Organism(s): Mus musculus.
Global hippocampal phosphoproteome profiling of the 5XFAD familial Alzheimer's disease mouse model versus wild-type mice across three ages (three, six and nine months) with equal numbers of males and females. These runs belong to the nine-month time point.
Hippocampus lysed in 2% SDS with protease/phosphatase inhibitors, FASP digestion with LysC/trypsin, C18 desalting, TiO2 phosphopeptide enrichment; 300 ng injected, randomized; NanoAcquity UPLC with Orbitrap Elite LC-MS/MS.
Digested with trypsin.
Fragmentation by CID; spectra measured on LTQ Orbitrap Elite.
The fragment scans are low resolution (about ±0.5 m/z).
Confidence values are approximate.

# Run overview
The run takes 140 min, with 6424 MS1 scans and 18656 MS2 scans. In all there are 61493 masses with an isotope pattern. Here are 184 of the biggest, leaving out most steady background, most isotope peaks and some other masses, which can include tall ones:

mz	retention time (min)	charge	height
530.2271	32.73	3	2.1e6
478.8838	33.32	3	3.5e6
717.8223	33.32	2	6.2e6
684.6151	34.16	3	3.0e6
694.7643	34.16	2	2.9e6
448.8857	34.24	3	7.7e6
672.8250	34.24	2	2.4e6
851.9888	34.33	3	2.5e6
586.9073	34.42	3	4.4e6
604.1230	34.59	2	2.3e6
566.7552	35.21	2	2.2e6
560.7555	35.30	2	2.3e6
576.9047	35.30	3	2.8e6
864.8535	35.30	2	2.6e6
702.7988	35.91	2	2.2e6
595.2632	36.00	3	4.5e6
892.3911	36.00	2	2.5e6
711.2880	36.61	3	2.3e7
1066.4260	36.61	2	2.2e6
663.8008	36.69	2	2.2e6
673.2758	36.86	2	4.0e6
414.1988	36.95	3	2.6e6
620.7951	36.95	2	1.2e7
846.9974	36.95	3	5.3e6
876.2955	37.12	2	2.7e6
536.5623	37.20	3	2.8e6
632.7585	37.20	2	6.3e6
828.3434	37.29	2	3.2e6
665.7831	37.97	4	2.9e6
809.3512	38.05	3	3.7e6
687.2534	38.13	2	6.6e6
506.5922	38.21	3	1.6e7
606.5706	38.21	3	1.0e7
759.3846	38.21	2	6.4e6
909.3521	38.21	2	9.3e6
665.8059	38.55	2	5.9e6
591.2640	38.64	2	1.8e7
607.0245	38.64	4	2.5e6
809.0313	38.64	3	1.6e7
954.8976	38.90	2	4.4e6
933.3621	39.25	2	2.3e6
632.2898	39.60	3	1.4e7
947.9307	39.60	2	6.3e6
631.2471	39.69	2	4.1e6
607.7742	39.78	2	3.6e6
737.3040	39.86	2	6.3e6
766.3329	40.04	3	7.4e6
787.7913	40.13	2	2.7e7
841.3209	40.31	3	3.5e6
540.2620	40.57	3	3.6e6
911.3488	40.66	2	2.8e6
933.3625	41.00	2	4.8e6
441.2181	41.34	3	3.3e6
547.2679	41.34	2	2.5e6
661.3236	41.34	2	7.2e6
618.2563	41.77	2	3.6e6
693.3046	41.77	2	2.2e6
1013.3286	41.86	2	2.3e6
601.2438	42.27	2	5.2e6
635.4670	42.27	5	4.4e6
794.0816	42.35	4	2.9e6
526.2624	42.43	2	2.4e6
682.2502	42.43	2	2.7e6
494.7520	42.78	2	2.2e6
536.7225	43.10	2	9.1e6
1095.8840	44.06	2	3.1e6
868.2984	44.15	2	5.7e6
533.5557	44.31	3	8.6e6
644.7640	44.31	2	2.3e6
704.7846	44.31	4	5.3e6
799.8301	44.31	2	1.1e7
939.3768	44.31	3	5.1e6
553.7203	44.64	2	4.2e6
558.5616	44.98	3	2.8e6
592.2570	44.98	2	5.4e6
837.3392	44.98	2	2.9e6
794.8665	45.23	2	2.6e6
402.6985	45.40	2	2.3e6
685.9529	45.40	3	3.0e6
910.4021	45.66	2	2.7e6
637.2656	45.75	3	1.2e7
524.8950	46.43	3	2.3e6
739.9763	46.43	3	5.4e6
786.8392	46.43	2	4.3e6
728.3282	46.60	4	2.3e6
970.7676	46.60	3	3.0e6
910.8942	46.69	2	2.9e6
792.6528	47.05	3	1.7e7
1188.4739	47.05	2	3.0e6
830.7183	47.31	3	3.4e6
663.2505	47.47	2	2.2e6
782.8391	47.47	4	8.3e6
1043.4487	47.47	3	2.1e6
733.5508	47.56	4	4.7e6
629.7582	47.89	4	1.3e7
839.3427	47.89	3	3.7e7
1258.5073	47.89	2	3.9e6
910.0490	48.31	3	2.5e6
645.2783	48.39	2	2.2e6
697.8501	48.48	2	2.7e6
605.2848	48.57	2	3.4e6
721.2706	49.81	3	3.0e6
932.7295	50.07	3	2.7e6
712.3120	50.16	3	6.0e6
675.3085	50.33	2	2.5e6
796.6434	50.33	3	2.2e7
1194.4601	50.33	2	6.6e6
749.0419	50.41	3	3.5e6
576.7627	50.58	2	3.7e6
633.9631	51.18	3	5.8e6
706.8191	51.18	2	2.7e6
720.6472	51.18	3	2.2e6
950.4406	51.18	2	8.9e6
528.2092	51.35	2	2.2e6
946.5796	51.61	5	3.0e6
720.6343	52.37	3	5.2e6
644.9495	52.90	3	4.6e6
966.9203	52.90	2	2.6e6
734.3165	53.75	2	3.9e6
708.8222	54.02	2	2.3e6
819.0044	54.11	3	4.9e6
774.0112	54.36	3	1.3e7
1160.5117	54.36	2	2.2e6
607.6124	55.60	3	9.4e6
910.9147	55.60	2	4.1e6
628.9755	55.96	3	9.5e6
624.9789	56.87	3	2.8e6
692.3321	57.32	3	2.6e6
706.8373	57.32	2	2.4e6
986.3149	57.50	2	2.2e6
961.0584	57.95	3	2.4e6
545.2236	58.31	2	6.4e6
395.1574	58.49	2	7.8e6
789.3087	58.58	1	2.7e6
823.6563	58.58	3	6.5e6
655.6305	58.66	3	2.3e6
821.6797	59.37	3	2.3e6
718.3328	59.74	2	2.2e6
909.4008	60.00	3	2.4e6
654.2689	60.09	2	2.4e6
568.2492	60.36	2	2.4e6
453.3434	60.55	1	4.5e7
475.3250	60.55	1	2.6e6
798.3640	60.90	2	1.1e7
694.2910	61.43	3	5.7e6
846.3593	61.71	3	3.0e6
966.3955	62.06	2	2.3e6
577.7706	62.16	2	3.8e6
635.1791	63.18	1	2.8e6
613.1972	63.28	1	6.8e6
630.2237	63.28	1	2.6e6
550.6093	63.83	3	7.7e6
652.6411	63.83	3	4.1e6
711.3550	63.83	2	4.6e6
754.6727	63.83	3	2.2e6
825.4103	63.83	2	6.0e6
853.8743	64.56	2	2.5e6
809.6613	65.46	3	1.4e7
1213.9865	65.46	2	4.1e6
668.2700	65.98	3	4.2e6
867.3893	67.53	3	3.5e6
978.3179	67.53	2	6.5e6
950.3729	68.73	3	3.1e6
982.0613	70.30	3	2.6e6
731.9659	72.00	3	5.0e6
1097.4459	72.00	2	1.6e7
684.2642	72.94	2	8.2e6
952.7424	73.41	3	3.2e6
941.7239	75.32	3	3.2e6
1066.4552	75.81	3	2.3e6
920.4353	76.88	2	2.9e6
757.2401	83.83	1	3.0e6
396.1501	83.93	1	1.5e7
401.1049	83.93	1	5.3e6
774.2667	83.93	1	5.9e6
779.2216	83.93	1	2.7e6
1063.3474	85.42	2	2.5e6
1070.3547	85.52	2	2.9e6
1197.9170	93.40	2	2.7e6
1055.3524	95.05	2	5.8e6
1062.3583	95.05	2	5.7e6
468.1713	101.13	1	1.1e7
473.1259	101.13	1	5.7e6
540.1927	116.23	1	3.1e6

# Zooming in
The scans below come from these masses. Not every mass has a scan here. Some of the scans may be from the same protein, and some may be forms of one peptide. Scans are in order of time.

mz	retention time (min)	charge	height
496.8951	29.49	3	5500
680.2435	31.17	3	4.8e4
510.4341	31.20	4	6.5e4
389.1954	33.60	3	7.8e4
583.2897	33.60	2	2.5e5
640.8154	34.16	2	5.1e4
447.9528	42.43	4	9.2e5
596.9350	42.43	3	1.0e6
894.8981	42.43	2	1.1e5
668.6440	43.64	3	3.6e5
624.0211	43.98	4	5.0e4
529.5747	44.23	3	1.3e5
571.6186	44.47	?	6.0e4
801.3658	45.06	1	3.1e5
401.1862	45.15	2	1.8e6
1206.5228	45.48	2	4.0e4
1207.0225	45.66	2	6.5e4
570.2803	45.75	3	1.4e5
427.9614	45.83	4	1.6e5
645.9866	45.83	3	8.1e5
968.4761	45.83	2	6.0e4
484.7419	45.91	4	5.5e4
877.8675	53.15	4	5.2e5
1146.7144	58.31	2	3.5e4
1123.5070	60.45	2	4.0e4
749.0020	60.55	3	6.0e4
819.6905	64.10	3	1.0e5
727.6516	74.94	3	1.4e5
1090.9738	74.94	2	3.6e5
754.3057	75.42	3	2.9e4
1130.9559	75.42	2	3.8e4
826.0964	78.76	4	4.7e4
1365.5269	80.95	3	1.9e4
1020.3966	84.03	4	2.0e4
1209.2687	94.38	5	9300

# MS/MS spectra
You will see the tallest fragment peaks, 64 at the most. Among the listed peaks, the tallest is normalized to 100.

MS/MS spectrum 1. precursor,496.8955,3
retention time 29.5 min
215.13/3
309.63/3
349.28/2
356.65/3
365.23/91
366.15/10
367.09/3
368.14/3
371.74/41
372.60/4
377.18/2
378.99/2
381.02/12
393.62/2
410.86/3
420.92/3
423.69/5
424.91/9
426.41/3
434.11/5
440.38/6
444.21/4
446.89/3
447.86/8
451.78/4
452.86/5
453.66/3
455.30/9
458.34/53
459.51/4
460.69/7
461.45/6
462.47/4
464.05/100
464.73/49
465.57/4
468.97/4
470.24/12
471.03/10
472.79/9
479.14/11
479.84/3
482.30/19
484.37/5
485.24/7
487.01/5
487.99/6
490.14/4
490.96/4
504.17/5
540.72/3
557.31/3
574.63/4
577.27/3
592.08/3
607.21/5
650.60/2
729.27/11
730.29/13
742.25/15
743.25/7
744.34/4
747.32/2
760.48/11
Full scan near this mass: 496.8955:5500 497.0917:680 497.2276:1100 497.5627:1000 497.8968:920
Top hit: TRHS(+79.97)PTPQQSNR (prob. 50%); or TRHSPT(+79.97)PQQSNR (prob. 35%); or T(+79.97)RHSPTPQQSNR (prob. 5%)
The fragments leave the site open.
Peak assignments for the first candidate: 365.23 -> y_6++ | 371.74 -> b_6-H2O++ or b_9+++ | 742.25 -> b_6-H2O+ | 381.02 -> b_6++ | 729.27 -> y_6+ | 760.48 -> b_6+ | 455.30 -> y_8-H2O++ | 743.25 -> b_6-H2O+ iso1 | 504.17 -> y_4+ | 444.21 -> b_8-H3PO4++

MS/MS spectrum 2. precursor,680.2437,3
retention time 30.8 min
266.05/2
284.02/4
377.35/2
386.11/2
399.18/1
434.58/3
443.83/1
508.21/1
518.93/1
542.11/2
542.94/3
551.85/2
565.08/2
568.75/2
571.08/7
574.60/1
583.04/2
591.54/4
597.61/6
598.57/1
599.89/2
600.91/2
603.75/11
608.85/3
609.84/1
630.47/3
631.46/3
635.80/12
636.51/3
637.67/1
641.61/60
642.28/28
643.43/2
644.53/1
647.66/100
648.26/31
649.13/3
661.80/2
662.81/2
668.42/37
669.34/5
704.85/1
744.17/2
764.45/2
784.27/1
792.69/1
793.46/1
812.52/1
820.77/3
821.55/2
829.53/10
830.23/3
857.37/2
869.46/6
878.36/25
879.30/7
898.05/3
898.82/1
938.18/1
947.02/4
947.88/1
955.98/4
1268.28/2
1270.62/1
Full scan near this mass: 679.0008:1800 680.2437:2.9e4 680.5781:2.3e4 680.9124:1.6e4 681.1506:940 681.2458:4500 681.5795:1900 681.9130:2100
Top hit: DDSHSAEDS(+79.97)EDEKDDHK (prob. 95%)
Peak assignments: 647.66 -> p-H3PO4+++ | 642.28 -> y_5+ | 878.36 -> b_15++ | 603.75 -> y_15+++ | 829.53 -> b_15-H3PO4++ | 947.02 -> b_16++ | 284.02 -> y_2+ | 898.05 -> b_16-H3PO4++ | 542.94 -> y_9-H3PO4++ | 820.77 -> b_14++ | 542.11 -> b_5+ | 1268.28 -> b_11+ | 643.43 -> y_5+ iso1

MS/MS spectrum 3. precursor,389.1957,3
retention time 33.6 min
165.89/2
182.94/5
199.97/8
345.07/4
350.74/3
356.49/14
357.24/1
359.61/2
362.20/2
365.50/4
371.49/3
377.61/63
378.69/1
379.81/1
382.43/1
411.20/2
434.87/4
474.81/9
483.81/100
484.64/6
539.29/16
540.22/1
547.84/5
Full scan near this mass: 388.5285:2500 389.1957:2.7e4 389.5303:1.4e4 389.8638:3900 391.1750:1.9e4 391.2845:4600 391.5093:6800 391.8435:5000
Top hit: AQGQIRS(+79.97)PTK (prob. 90%)
Peak assignments: 483.81 -> y_8++ | 356.49 -> p-H3PO4+++ | 474.81 -> y_8-H2O++ | 199.97 -> b_2+ | 547.84 -> y_9++ | 434.87 -> y_8-H3PO4++ | 345.07 -> y_3+ | 362.20 -> b_7-H3PO4++

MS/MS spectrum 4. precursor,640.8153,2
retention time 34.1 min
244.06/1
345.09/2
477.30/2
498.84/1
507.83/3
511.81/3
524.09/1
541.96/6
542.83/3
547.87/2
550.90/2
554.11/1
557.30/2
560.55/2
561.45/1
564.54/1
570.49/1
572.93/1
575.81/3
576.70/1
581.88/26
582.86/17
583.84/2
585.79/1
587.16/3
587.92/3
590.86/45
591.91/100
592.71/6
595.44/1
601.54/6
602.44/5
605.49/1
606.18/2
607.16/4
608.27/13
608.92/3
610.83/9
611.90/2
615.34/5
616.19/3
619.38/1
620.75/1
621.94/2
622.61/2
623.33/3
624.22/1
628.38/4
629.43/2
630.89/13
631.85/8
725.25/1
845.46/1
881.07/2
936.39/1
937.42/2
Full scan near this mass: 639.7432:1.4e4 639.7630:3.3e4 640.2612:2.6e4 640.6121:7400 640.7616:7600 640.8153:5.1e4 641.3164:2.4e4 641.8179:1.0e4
Top hit: SVASSQPAKPT(+79.97)K (prob. 60%); or S(+79.97)VASSQPAKPTK (prob. 25%)
The fragments leave the site open.
Peak assignments for the first candidate: 591.91 -> p-H3PO4++ | 623.33 -> y_6-H3PO4+ | 345.09 -> b_4+ | 547.87 -> y_10++

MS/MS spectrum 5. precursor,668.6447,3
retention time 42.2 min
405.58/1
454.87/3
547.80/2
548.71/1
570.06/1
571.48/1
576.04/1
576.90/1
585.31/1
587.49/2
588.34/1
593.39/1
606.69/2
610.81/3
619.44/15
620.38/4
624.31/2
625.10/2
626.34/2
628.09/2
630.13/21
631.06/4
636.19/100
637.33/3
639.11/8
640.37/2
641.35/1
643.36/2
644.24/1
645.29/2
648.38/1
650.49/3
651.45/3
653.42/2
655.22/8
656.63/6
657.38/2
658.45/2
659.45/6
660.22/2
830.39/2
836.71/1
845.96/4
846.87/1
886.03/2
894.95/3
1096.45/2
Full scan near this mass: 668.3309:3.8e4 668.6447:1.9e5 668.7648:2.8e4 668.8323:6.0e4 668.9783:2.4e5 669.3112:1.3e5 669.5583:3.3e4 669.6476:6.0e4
Top hit: SKEEQELHDIHS(+79.97)TRSK (prob. 45%); or SKEEQELHDIHST(+79.97)RSK (prob. 30%); or SKEEQELHDIHSTRS(+79.97)K (prob. 10%)
The fragments leave the site open.
Peak assignments for the first candidate: 636.19 -> p-H3PO4+++ | 845.96 -> y_14-H3PO4++ | 894.95 -> y_14++ | 454.87 -> y_7++ | 1096.45 -> b_9+ | 658.45 -> y_5+ | 587.49 -> b_15-H3PO4+++

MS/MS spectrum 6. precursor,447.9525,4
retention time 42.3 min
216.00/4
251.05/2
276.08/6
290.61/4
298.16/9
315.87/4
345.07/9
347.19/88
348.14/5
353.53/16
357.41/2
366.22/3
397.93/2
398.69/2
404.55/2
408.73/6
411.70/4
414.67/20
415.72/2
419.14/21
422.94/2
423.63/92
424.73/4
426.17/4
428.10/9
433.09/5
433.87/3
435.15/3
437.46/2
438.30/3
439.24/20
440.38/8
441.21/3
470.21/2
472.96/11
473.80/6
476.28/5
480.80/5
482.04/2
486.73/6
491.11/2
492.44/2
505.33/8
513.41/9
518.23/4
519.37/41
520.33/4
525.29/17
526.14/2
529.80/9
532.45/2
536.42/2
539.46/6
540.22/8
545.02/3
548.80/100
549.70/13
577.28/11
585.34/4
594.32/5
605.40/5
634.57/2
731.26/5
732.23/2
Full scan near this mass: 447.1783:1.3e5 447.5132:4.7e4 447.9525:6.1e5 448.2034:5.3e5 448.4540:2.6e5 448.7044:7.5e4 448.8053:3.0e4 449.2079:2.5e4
Top hit: SKEEQELHDIHS(+79.97)TR (prob. 85%); or SKEEQELHDIHST(+79.97)R (prob. 15%)
The fragments leave the site open.
Peak assignments for the first candidate: 548.80 -> b_9++ | 423.63 -> p-H3PO4++++ | 347.19 -> y_5++ | 519.37 -> y_12-H2O+++ | 439.24 -> y_10+++ | 525.29 -> y_12+++ | 353.53 -> y_8+++ | 298.16 -> y_5-H3PO4++ | 529.80 -> y_8++ | 345.07 -> b_3+ or y_3-H3PO4+ | 540.22 -> b_9-NH3++ or b_9-H2O++ | 276.08 -> y_2+ | 731.26 -> b_6+ | 216.00 -> b_2+ | 732.23 -> b_6+ iso1

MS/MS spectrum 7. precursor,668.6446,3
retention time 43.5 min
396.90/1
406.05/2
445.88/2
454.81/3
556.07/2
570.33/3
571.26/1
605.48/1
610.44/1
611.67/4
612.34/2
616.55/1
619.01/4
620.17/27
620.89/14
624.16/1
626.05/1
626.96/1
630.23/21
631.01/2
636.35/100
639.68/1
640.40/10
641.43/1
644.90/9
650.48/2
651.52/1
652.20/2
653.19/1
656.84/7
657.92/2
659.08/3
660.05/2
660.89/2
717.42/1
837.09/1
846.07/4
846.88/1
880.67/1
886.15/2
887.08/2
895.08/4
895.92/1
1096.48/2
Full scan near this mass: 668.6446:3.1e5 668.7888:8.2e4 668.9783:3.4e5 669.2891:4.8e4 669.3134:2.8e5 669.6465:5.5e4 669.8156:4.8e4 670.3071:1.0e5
Top hit: SKEEQELHDIHST(+79.97)RSK (prob. 55%); or SKEEQELHDIHS(+79.97)TRSK (prob. 25%); or SKEEQELHDIHSTRS(+79.97)K (prob. 20%)
The fragments leave the site open.
Peak assignments for the first candidate: 636.35 -> p-H3PO4+++ | 620.17 -> b_15+++ | 640.40 -> y_5-H2O+ | 895.08 -> y_14++ | 846.07 -> y_14-H3PO4++ | 454.81 -> y_7++ | 1096.48 -> b_9+ | 641.43 -> y_5-H2O+ iso1

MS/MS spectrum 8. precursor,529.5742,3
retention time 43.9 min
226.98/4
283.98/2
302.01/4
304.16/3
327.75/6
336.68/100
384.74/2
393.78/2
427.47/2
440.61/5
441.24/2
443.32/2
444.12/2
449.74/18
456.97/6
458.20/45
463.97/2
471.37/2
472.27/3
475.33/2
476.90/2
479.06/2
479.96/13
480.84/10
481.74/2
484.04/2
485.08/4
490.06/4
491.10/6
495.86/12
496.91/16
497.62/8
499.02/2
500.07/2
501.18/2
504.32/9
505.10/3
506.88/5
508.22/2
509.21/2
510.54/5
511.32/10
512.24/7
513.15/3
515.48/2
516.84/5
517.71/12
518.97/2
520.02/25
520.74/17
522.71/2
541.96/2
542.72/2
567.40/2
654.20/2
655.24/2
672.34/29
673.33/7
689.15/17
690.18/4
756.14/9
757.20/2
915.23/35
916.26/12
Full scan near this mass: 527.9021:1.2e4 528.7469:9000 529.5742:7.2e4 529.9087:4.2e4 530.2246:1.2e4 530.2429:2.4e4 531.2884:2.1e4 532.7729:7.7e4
Top hit: TPS(+79.97)PPEPEPAGTAQK (prob. 35%); or T(+79.97)PSPPEPEPAGTAQK (prob. 25%)
The fragments leave the site open.
Peak assignments for the first candidate: 336.68 -> y_7++ | 458.20 -> b_8++ | 915.23 -> b_8+ | 672.34 -> y_7+ | 449.74 -> y_9++ | 689.15 -> b_6+ | 496.91 -> p-H3PO4+++ | 916.26 -> b_8+ iso1 | 504.32 -> y_5+ | 673.33 -> y_7+ iso1 | 506.88 -> b_9++ | 690.18 -> b_6+ iso1 | 393.78 -> b_7++

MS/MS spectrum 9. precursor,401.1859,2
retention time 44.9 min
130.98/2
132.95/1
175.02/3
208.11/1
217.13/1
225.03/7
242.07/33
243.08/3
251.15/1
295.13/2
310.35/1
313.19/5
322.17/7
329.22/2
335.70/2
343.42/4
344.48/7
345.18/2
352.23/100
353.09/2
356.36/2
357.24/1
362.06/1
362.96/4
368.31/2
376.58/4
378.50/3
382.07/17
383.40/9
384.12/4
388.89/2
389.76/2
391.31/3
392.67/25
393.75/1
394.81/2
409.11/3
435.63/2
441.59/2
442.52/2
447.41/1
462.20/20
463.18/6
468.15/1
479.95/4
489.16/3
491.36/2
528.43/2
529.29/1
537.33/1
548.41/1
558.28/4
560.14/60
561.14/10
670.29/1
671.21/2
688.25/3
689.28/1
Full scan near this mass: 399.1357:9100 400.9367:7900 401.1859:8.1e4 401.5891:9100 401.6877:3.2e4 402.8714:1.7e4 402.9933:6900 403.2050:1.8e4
Top hit: AGLAS(+79.97)FR (prob. 95%)
Peak assignments: 352.23 -> p-H3PO4++ | 560.14 -> y_4+ | 242.07 -> b_3+ | 462.20 -> y_4-H3PO4+ | 382.07 -> b_5-H3PO4+ | 561.14 -> y_4+ iso1 | 322.17 -> y_2+ | 463.18 -> y_4-H3PO4+ iso1 | 313.19 -> b_4+ | 489.16 -> y_3+ | 175.02 -> y_1+

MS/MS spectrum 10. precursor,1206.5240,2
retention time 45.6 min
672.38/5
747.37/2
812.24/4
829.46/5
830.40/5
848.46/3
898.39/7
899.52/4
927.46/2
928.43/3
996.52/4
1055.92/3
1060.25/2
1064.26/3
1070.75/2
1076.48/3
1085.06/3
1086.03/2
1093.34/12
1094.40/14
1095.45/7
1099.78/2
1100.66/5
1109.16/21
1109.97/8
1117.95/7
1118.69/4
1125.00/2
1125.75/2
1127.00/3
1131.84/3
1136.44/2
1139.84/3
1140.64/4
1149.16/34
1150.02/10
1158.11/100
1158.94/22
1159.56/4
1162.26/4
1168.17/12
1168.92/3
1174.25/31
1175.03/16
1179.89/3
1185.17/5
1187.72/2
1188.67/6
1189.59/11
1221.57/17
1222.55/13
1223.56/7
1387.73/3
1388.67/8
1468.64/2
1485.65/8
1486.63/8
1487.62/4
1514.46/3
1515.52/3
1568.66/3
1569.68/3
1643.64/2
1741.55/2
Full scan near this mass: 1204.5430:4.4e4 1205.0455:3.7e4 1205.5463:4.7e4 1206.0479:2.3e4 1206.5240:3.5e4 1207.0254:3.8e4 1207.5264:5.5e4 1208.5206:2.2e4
Top hit: TS(+79.97)NSVEKTPS(+79.97)PPEPEPAGTAQK (prob. 25%); or TSNS(+79.97)VEKTPS(+79.97)PPEPEPAGTAQK (prob. 20%); or TSNSVEKT(+79.97)PS(+79.97)PPEPEPAGTAQK (prob. 20%); or T(+79.97)SNSVEKTPS(+79.97)PPEPEPAGTAQK (prob. 20%)
The fragments leave the site open.
Peak assignments for the first candidate: 1174.25 -> b_10-NH3+ | 1221.57 -> y_12+ | 1222.55 -> y_12+ iso1 | 1093.34 -> b_10-H3PO4+ | 1485.65 -> y_14+ | 1388.67 -> y_13+ | 898.39 -> y_9+ | 829.46 -> b_8-H3PO4+ | 672.38 -> y_7+ | 996.52 -> a_9+ | 1515.52 -> b_13+ iso1 | 1568.66 -> y_15-H2O+ | 1514.46 -> b_13+ | 1387.73 -> y_14-H3PO4+ | 1468.64 -> y_14-NH3+ | 927.46 -> b_8+

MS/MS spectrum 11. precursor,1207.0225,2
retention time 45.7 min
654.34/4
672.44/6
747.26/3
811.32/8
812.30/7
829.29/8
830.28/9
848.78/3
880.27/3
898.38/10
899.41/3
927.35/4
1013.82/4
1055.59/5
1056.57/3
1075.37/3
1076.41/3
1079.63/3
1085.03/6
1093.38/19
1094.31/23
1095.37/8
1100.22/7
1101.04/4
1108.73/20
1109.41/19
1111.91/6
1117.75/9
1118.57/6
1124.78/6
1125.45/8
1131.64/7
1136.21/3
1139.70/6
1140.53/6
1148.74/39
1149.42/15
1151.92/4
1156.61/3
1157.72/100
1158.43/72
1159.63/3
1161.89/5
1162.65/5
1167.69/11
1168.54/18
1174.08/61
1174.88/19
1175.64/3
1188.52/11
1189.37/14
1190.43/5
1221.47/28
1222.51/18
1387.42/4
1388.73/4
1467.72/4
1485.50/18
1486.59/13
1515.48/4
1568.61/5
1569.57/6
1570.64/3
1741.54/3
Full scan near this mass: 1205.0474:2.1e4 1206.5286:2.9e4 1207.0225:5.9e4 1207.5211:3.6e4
Top hit: TSN(+0.98)SVEKT(+79.97)PS(+79.97)PPEPEPAGTAQK (prob. 40%); or TSNSVEKT(+79.97)PS(+79.97)PPEPEPAGTAQK via the M+1 peak (prob. 30%); or TSNS(+79.97)VEKTPS(+79.97)PPEPEPAGTAQK via the M+1 peak (prob. 10%); or T(+79.97)SNSVEKTPS(+79.97)PPEPEPAGTAQK via the M+1 peak (prob. 5%)
Peak assignments for the first candidate: 1157.72 -> p-H3PO4++ | 1174.08 -> b_10-H2O+ | 1221.47 -> y_12+ | 1094.31 -> b_10-H3PO4+ | 1174.88 -> b_10-H2O+ iso1 | 1222.51 -> y_12+ iso1 | 1485.50 -> y_14+ | 1486.59 -> y_14+ iso1 | 898.38 -> y_9+ | 830.28 -> b_8-H3PO4+ | 1095.37 -> b_10-H3PO4+ iso1 | 1085.03 -> b_21-H3PO4++ | 672.44 -> y_7+ | 1569.57 -> y_15-H3PO4+ iso1 | 1568.61 -> y_15-H3PO4+ | 1055.59 -> y_19++ | 927.35 -> b_9-H3PO4+ | 654.34 -> y_7-H2O+ | 1515.48 -> b_13+ | 880.27 -> y_9-H2O+ | 1156.61 -> y_21++ | 747.26 -> b_7+ | 848.78 -> y_16-H3PO4++ | 1741.54 -> b_15+ | 899.41 -> y_9+ iso1

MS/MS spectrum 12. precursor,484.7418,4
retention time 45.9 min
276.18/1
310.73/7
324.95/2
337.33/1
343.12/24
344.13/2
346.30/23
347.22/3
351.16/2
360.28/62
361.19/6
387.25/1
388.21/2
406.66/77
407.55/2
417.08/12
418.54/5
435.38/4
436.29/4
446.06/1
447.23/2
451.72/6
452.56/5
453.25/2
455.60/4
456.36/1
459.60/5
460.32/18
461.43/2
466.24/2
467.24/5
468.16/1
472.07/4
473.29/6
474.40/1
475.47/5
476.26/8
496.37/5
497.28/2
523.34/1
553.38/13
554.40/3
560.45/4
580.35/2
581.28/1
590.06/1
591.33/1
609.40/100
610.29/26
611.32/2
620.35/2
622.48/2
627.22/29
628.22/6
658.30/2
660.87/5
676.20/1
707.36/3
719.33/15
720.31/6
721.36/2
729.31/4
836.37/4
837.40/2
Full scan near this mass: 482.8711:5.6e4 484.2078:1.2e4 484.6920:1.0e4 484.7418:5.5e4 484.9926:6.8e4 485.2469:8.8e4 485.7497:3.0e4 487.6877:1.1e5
Top hit: APKPEPVPEPKEPS(+79.97)PEK (prob. 99%)
Peak assignments: 609.40 -> y_10++ | 406.66 -> y_10+++ | 360.28 -> b_7++ | 460.32 -> p-H3PO4++++ | 719.33 -> b_7+ | 473.29 -> b_9++ | 720.31 -> b_7+ iso1 | 496.37 -> y_8++ | 707.36 -> y_12++

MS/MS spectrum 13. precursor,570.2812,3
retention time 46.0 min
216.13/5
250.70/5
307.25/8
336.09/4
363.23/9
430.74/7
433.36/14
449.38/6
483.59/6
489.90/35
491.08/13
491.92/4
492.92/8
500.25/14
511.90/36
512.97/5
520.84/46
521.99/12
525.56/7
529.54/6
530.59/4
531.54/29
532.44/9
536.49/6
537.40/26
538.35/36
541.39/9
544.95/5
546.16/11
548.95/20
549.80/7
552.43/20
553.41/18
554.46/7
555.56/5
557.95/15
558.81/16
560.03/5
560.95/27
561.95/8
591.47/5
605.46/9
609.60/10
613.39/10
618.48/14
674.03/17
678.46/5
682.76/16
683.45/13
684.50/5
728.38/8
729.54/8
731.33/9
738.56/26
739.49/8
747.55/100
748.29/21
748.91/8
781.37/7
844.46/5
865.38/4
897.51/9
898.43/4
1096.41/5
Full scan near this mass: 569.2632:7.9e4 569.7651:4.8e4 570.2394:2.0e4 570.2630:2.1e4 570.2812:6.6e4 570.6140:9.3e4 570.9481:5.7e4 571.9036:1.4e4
Against scan 6, the neutral mass is about 79.96 Da lighter. Shared peaks include that scan's b_2+, b_6+ and b_9++. Shifted by that mass, divided by the ion's charge: scan 6's y_5++ to 307.25, y_8++ to 489.90.
Top hit: SKEEQELHDIHSTR (prob. 99%)
Peak assignments: 747.55 -> y_12++ | 489.90 -> y_8++ | 738.56 -> y_12-H2O++ | 548.95 -> b_9++ | 674.03 -> b_11++ or y_11-H2O++ | 682.76 -> y_11++ | 500.25 -> y_4+ | 433.36 -> y_7++ | 618.48 -> y_10++ | 613.39 -> y_5+ | 605.46 -> b_10++ | 541.39 -> y_13+++ | 363.23 -> y_3+ | 731.33 -> b_6+ | 728.38 -> y_6+ | 307.25 -> y_5++ | 250.70 -> y_4++ | 216.13 -> b_2+ | 1096.41 -> b_9+ | 844.46 -> b_7+ | 865.38 -> y_7+

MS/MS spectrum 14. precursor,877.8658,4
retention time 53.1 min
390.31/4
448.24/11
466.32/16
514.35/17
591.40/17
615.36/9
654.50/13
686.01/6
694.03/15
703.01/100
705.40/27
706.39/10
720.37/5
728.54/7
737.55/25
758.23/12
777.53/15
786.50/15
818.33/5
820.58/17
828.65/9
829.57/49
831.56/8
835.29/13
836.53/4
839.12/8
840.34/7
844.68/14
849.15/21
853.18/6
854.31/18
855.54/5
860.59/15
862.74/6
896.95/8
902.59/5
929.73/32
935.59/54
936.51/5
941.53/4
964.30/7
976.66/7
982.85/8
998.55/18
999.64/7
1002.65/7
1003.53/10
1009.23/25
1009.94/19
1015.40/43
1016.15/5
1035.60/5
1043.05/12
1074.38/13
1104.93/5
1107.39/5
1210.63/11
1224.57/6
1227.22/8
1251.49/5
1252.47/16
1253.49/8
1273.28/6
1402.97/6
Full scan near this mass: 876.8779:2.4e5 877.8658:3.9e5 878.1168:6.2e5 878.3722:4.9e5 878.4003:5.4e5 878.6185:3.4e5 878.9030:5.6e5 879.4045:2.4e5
Top hit: not identified

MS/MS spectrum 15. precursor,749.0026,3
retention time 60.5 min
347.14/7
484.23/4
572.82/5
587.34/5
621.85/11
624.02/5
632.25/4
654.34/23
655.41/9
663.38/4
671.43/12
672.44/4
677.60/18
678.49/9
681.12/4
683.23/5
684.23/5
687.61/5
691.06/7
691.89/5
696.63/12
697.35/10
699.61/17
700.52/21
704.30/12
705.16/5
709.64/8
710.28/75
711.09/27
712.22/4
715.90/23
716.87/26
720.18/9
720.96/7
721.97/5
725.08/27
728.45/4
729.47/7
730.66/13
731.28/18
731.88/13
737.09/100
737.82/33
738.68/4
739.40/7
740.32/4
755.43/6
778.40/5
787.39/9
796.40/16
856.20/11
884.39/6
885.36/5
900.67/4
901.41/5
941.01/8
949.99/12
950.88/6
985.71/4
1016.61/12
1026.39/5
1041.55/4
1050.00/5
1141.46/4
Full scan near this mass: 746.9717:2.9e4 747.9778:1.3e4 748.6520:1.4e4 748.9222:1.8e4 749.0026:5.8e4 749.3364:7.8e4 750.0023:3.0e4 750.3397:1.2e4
Top hit: KAGS(+79.97)DGDIM(+15.99)DSSTETPPISIK (prob. 55%); or KAGSDGDIM(+15.99)DS(+79.97)STETPPISIK (prob. 20%); or KAGSDGDIM(+15.99)DSS(+79.97)TETPPISIK (prob. 10%)
The fragments leave the site open.
Peak assignments for the first candidate: 737.09 -> b_14-H2O++ | 654.34 -> y_6+ | 796.40 -> b_15++ or a_8+ | 949.99 -> b_18++ | 621.85 -> b_12-H2O++ | 787.39 -> b_15-H2O++ | 655.41 -> y_6+ iso1 | 941.01 -> b_18-H2O++ | 347.14 -> y_3+ | 755.43 -> y_7+ | 587.34 -> b_11++ | 632.25 -> b_13-H3PO4++

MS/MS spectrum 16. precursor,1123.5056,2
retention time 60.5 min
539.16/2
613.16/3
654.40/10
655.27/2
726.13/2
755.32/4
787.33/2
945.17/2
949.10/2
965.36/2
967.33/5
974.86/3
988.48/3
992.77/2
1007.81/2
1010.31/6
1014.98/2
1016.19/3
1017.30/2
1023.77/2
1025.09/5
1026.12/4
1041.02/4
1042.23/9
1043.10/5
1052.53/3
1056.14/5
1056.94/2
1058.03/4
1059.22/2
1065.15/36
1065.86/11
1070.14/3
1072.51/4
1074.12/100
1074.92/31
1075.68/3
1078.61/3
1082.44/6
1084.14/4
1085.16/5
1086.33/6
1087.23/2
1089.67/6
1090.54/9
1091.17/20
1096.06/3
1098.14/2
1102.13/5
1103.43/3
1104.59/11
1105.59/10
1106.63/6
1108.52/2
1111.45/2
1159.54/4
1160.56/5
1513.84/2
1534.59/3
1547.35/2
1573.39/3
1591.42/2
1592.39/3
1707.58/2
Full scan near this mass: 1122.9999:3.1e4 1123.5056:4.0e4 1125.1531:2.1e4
Top hit: KAGS(+79.97)DGDIM(+15.99)DSSTETPPISIK via the M+1 peak (prob. 90%)
Peak assignments: 1074.12 -> p-H3PO4++ | 654.40 -> y_6+ | 1086.33 -> b_10+ | 1159.54 -> y_11+ | 755.32 -> y_7+ | 1072.51 -> y_10+ | 988.48 -> b_10-H3PO4+ | 1573.39 -> b_15-H2O+ | 1534.59 -> y_14+ | 613.16 -> b_7-H3PO4+ | 655.27 -> y_6+ iso1 | 1087.23 -> b_10+ iso1 | 726.13 -> b_8-H3PO4+ | 1591.42 -> b_15+ | 539.16 -> b_5+

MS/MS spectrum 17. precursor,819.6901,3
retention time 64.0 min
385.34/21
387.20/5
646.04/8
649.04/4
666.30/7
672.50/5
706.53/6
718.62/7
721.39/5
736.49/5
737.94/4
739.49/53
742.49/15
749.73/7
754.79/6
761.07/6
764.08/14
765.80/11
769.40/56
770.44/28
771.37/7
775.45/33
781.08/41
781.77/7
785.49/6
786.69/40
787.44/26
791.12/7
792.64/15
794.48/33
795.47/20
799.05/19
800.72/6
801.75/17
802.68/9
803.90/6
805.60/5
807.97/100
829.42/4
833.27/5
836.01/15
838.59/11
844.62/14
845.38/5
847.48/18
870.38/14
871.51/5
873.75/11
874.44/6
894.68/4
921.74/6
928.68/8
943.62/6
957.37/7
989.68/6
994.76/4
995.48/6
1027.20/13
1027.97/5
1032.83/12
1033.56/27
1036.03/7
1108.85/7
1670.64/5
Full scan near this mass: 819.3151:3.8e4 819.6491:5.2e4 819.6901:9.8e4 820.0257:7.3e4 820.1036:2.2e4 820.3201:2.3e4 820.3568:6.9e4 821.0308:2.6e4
Top hit: DVATS(+79.97)PISPT(+79.97)ENNTTPPDALTR (prob. 35%); or DVATS(+79.97)PIS(+79.97)PTENNTTPPDALTR (prob. 20%); or DVATS(+79.97)PISPTENNT(+79.97)TPPDALTR (prob. 15%); or DVATSPIS(+79.97)PT(+79.97)ENNTTPPDALTR (prob. 5%)
The fragments leave the site open.
Peak assignments for the first candidate: 769.40 -> y_7+ | 786.69 -> p-H3PO4+++ | 794.48 -> b_14++ | 770.44 -> y_7+ iso1 | 385.34 -> y_7++ | 847.48 -> y_15++ | 836.01 -> b_15-H2O++ | 764.08 -> b_7+ | 844.62 -> b_16-H3PO4++ or b_15++ | 870.38 -> y_8+ | 1027.20 -> y_18-H2O++ or y_18-NH3++ | 838.59 -> y_15-H2O++ | 666.30 -> b_7-H3PO4+ | 1036.03 -> y_18++ | 754.79 -> y_14-H3PO4++ | 706.53 -> y_13-H3PO4++ | 833.27 -> b_8-H2O+ | 387.20 -> b_4+ | 871.51 -> y_8+ iso1 | 672.50 -> y_6+ | 1670.64 -> b_15-H2O+

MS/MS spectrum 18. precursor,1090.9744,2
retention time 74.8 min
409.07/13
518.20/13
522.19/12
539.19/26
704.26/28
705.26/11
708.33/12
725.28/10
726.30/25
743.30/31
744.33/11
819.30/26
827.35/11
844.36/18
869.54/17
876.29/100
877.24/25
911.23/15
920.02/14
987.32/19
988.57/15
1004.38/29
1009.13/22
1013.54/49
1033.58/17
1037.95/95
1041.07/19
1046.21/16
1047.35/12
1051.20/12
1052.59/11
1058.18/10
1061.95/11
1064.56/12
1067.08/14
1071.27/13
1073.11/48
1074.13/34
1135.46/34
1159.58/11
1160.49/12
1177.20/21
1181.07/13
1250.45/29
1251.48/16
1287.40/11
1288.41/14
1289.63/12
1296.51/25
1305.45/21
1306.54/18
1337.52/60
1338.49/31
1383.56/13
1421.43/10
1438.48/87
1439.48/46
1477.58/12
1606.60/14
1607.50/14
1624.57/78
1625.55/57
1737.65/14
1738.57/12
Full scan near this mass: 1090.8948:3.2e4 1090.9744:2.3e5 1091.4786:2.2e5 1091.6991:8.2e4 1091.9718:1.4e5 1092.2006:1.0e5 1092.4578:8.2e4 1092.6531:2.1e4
Top hit: DNLTLWTSDMQGDGEEQNK (prob. 99%)
Peak assignments: 876.29 -> y_8+ | 1438.48 -> y_13+ | 1624.57 -> y_14+ | 1337.52 -> y_12+ | 1625.55 -> y_14+ iso1 | 1439.48 -> y_13+ iso1 | 1135.46 -> y_10+ | 743.30 -> b_6+ | 1338.49 -> y_12+ iso1 | 1004.38 -> y_9+ | 1250.45 -> y_11+ | 704.26 -> y_6+ | 539.19 -> b_5-H2O+ | 819.30 -> y_7+ | 877.24 -> y_8+ iso1 | 726.30 -> b_6-NH3+ | 1305.45 -> b_11+ | 987.32 -> y_9-NH3+ | 844.36 -> b_7+ | 1306.54 -> b_11+ iso1 | 869.54 -> y_15++ | 1033.58 -> y_18++ | 1251.48 -> y_11+ iso1 | 1288.41 -> b_11-NH3+ | 1606.60 -> y_14-H2O+ | 1737.65 -> y_15+ | 1607.50 -> y_14-H2O+ iso1 | 920.02 -> y_16++ | 518.20 -> y_4+ | 1160.49 -> b_10-NH3+ | 1738.57 -> y_15+ iso1 | 1477.58 -> b_13+ | 744.33 -> b_6+ iso1 | 705.26 -> y_6+ iso1 | 827.35 -> b_7-NH3+ | 725.28 -> b_6-H2O+

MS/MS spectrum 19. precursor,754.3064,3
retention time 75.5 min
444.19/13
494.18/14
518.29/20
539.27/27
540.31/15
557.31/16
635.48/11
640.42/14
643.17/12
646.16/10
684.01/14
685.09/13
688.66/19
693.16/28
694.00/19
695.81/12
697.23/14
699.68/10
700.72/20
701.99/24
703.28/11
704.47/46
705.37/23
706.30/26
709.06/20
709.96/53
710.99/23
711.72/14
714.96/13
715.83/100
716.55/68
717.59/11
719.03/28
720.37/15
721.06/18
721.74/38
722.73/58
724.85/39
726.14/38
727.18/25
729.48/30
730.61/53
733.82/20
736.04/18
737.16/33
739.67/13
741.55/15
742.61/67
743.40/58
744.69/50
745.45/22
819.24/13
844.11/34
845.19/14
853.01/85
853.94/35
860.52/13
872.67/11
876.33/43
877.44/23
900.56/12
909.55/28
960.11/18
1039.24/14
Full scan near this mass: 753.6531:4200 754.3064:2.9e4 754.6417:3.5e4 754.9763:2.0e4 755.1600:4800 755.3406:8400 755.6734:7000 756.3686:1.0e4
Relative to scan 18, this peptide measures about 79.96 Da heavier. Recurring here: scan 18's y_4+, y_6+, y_7+ and y_8+. Shifted by that mass, divided by the ion's charge: that scan's y_15++ to 909.55, y_16++ to 960.11.
Top hit: DNLTLWTS(+79.97)DMQGDGEEQNK (prob. 90%); or DNLTLWT(+79.97)SDMQGDGEEQNK (prob. 10%)
The fragments leave the site open.
Peak assignments for the first candidate: 853.01 -> y_14++ | 730.61 -> b_13-H3PO4++ | 704.47 -> y_6+ | 876.33 -> y_8+ | 909.55 -> y_15++ | 539.27 -> b_5-H2O+ | 705.37 -> y_6+ iso1 | 877.44 -> y_8+ iso1 | 518.29 -> y_4+ | 960.11 -> y_16++ | 557.31 -> b_5+ | 444.19 -> b_4+ | 819.24 -> y_7+ | 872.67 -> b_15++

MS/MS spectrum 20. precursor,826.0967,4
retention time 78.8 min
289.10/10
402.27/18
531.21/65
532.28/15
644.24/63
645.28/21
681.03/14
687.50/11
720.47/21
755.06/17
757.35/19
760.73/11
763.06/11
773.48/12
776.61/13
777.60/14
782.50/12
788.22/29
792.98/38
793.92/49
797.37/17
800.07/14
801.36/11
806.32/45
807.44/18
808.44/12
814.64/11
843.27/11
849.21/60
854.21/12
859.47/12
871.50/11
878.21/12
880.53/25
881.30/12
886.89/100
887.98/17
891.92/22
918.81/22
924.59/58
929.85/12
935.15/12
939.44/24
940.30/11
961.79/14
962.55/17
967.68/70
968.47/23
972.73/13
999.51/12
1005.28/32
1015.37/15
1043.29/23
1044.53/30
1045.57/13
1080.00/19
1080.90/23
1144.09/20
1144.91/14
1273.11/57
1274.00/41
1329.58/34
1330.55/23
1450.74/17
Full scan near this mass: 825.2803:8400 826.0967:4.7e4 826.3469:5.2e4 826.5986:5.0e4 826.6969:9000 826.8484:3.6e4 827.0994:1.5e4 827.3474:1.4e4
Top hit: no reliable match

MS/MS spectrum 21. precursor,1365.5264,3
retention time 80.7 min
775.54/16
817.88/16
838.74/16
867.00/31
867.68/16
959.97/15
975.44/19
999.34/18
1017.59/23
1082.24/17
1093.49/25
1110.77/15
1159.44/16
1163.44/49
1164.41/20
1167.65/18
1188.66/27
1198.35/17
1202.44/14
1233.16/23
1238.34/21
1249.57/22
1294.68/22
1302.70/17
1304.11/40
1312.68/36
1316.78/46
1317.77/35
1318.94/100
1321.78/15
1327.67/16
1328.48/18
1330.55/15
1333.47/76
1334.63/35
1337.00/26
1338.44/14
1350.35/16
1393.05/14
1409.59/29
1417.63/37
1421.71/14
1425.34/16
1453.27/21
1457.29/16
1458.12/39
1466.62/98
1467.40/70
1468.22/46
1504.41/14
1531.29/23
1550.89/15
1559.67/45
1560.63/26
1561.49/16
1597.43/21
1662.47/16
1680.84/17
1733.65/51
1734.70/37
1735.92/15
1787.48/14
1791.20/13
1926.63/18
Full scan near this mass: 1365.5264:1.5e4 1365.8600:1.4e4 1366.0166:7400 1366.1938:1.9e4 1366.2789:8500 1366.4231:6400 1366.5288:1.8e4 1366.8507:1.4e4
Top hit: DAEEALDSFGGAPLDNSADDADADGPGDS(+79.97)GDGEDELEM(+15.99)TK (prob. 75%); or DAEEALDSFGGAPLDNSADDADADGPGDSGDGEDELEM(+15.99)T(+79.97)K (prob. 10%)
The fragments leave the site open.
Peak assignments for the first candidate: 1466.62 -> y_28++ | 1733.65 -> y_34++ | 1163.44 -> b_12+ | 1304.11 -> y_25++ | 1417.63 -> y_28-H3PO4++ or y_27++ | 1312.68 -> y_26-H3PO4++ | 867.00 -> y_16++ | 1017.59 -> y_19++ or b_10-H2O+ | 1453.27 -> y_29-H3PO4++ | 1164.41 -> b_12+ iso1 | 1680.84 -> b_35-H3PO4++ | 817.88 -> y_16-H3PO4++ | 1457.29 -> b_30++ | 1110.77 -> y_21++ | 959.97 -> y_18++ | 1504.41 -> y_13-NH3+

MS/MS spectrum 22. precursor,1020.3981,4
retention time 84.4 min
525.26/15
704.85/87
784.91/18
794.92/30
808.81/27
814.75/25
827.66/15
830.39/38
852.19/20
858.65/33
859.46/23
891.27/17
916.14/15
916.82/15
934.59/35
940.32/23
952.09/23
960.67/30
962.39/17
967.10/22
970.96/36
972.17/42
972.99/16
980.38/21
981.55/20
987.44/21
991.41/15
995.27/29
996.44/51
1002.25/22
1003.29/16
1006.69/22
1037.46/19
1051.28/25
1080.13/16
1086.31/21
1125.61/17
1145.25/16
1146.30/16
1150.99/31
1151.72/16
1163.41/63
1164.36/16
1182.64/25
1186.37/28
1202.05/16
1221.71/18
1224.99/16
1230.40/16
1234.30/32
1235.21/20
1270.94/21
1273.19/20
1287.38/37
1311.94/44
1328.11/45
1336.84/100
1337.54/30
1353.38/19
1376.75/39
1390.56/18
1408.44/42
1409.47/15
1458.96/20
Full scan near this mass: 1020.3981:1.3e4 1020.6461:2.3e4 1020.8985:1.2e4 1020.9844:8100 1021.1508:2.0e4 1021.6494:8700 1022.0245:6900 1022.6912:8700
Top hit: DAEEALDSFGGAPLDNSADDADADGPGDS(+79.97)GDGEDELEMTK (prob. 50%); or DAEEALDSFGGAPLDNS(+79.97)ADDADADGPGDSGDGEDELEMTK (prob. 5%)
The fragments leave the site open.
Peak assignments for the first candidate: 1163.41 -> b_12+ | 1408.44 -> b_30-H3PO4++ | 830.39 -> y_15++ | 1287.38 -> b_27++ | 1051.28 -> y_9+ | 952.09 -> y_18++ | 1458.96 -> y_28++ | 1353.38 -> y_26++ | 1390.56 -> y_12+ | 1164.36 -> b_12+ iso1 | 1080.13 -> b_22-H2O++

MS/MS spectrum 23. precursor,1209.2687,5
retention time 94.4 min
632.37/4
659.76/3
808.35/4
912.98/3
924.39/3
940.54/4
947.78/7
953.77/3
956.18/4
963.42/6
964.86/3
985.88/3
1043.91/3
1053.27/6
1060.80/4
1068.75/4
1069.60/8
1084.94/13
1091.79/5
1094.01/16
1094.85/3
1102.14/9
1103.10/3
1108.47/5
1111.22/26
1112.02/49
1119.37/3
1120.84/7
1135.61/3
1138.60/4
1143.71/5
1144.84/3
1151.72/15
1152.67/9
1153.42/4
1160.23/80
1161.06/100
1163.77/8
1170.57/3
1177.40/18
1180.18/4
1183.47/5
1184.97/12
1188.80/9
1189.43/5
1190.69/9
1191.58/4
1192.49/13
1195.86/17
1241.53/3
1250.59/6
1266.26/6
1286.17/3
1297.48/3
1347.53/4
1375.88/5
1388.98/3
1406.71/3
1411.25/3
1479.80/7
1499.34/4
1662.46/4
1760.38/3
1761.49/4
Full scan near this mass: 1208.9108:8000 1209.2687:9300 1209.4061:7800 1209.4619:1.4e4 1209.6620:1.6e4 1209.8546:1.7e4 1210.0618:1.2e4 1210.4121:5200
Top hit: unknown

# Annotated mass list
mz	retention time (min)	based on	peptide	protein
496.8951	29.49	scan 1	TRHS(+79.97)PTPQQSNR (site uncertain)	Srrm1
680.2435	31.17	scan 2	DDSHSAEDS(+79.97)EDEKDDHK	Nucks1
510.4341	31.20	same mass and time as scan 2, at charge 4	DDSHSAEDS(+79.97)EDEKDDHK	Nucks1
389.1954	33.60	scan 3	AQGQIRS(+79.97)PTK	Cap2
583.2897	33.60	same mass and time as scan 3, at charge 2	AQGQIRS(+79.97)PTK	Cap2
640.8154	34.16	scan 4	SVASSQPAKPT(+79.97)K (site uncertain)	Tjp1
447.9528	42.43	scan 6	SKEEQELHDIHS(+79.97)TR (site uncertain)	Gpm6a
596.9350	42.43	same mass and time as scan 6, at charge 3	SKEEQELHDIHS(+79.97)TR (site uncertain)	Gpm6a
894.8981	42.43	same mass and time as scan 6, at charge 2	SKEEQELHDIHS(+79.97)TR (site uncertain)	Gpm6a
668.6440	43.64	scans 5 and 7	SKEEQELHDIHST(+79.97)RSK (site uncertain)	Gpm6a
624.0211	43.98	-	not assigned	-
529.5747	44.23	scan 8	TPS(+79.97)PPEPEPAGTAQK (only a guess)	Bcas1, if the peptide is right
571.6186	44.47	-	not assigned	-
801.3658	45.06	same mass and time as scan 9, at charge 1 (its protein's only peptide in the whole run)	AGLAS(+79.97)FR	Obscn (rests on one peptide)
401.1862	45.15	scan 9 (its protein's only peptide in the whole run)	AGLAS(+79.97)FR	Obscn (rests on one peptide)
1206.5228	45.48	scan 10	TS(+79.97)NSVEKTPS(+79.97)PPEPEPAGTAQK (site uncertain)	Bcas1
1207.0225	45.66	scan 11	TSN(+0.98)SVEKT(+79.97)PS(+79.97)PPEPEPAGTAQK (modification uncertain)	Bcas1
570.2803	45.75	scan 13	SKEEQELHDIHSTR	Gpm6a
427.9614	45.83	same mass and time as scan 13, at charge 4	SKEEQELHDIHSTR	Gpm6a
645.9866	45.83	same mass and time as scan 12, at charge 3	APKPEPVPEPKEPS(+79.97)PEK	Srrm1
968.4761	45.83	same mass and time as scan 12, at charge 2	APKPEPVPEPKEPS(+79.97)PEK	Srrm1
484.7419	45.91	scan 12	APKPEPVPEPKEPS(+79.97)PEK	Srrm1
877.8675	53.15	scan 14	not assigned	-
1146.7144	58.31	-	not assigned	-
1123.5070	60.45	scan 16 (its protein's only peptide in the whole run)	KAGS(+79.97)DGDIM(+15.99)DSSTETPPISIK via the M+1 peak	Carmil2 (rests on one peptide)
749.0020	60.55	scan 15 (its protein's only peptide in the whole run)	KAGS(+79.97)DGDIM(+15.99)DSSTETPPISIK (site uncertain)	Carmil2 (rests on one peptide)
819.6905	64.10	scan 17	DVATS(+79.97)PISPT(+79.97)ENNTTPPDALTR (only a guess)	Pak1, if the peptide is right
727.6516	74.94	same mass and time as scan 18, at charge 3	DNLTLWTSDMQGDGEEQNK	Ywhae
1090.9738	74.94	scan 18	DNLTLWTSDMQGDGEEQNK	Ywhae
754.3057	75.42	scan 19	DNLTLWTS(+79.97)DMQGDGEEQNK (site uncertain)	Ywhae
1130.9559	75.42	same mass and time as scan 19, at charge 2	DNLTLWTS(+79.97)DMQGDGEEQNK (site uncertain)	Ywhae
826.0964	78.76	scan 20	not assigned	-
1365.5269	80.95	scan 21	DAEEALDSFGGAPLDNSADDADADGPGDS(+79.97)GDGEDELEM(+15.99)TK (site uncertain)	Kcnc1
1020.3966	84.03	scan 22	DAEEALDSFGGAPLDNSADDADADGPGDS(+79.97)GDGEDELEMTK (only a guess)	Kcnc1, if the peptide is right
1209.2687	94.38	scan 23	not assigned	-

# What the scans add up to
- Scans 1 and 12: 2 peptides of Serine/arginine repetitive matrix protein 1 (Srrm1, Q52KI8). These scans cover residues 247-263 and 409-420 of its 946 residues.
- Scans 5, 6, 7 and 13: 2 peptides of Neuronal membrane glycoprotein M6-a (Gpm6a, P35802). These scans cover residues 256-271 of its 278 residues.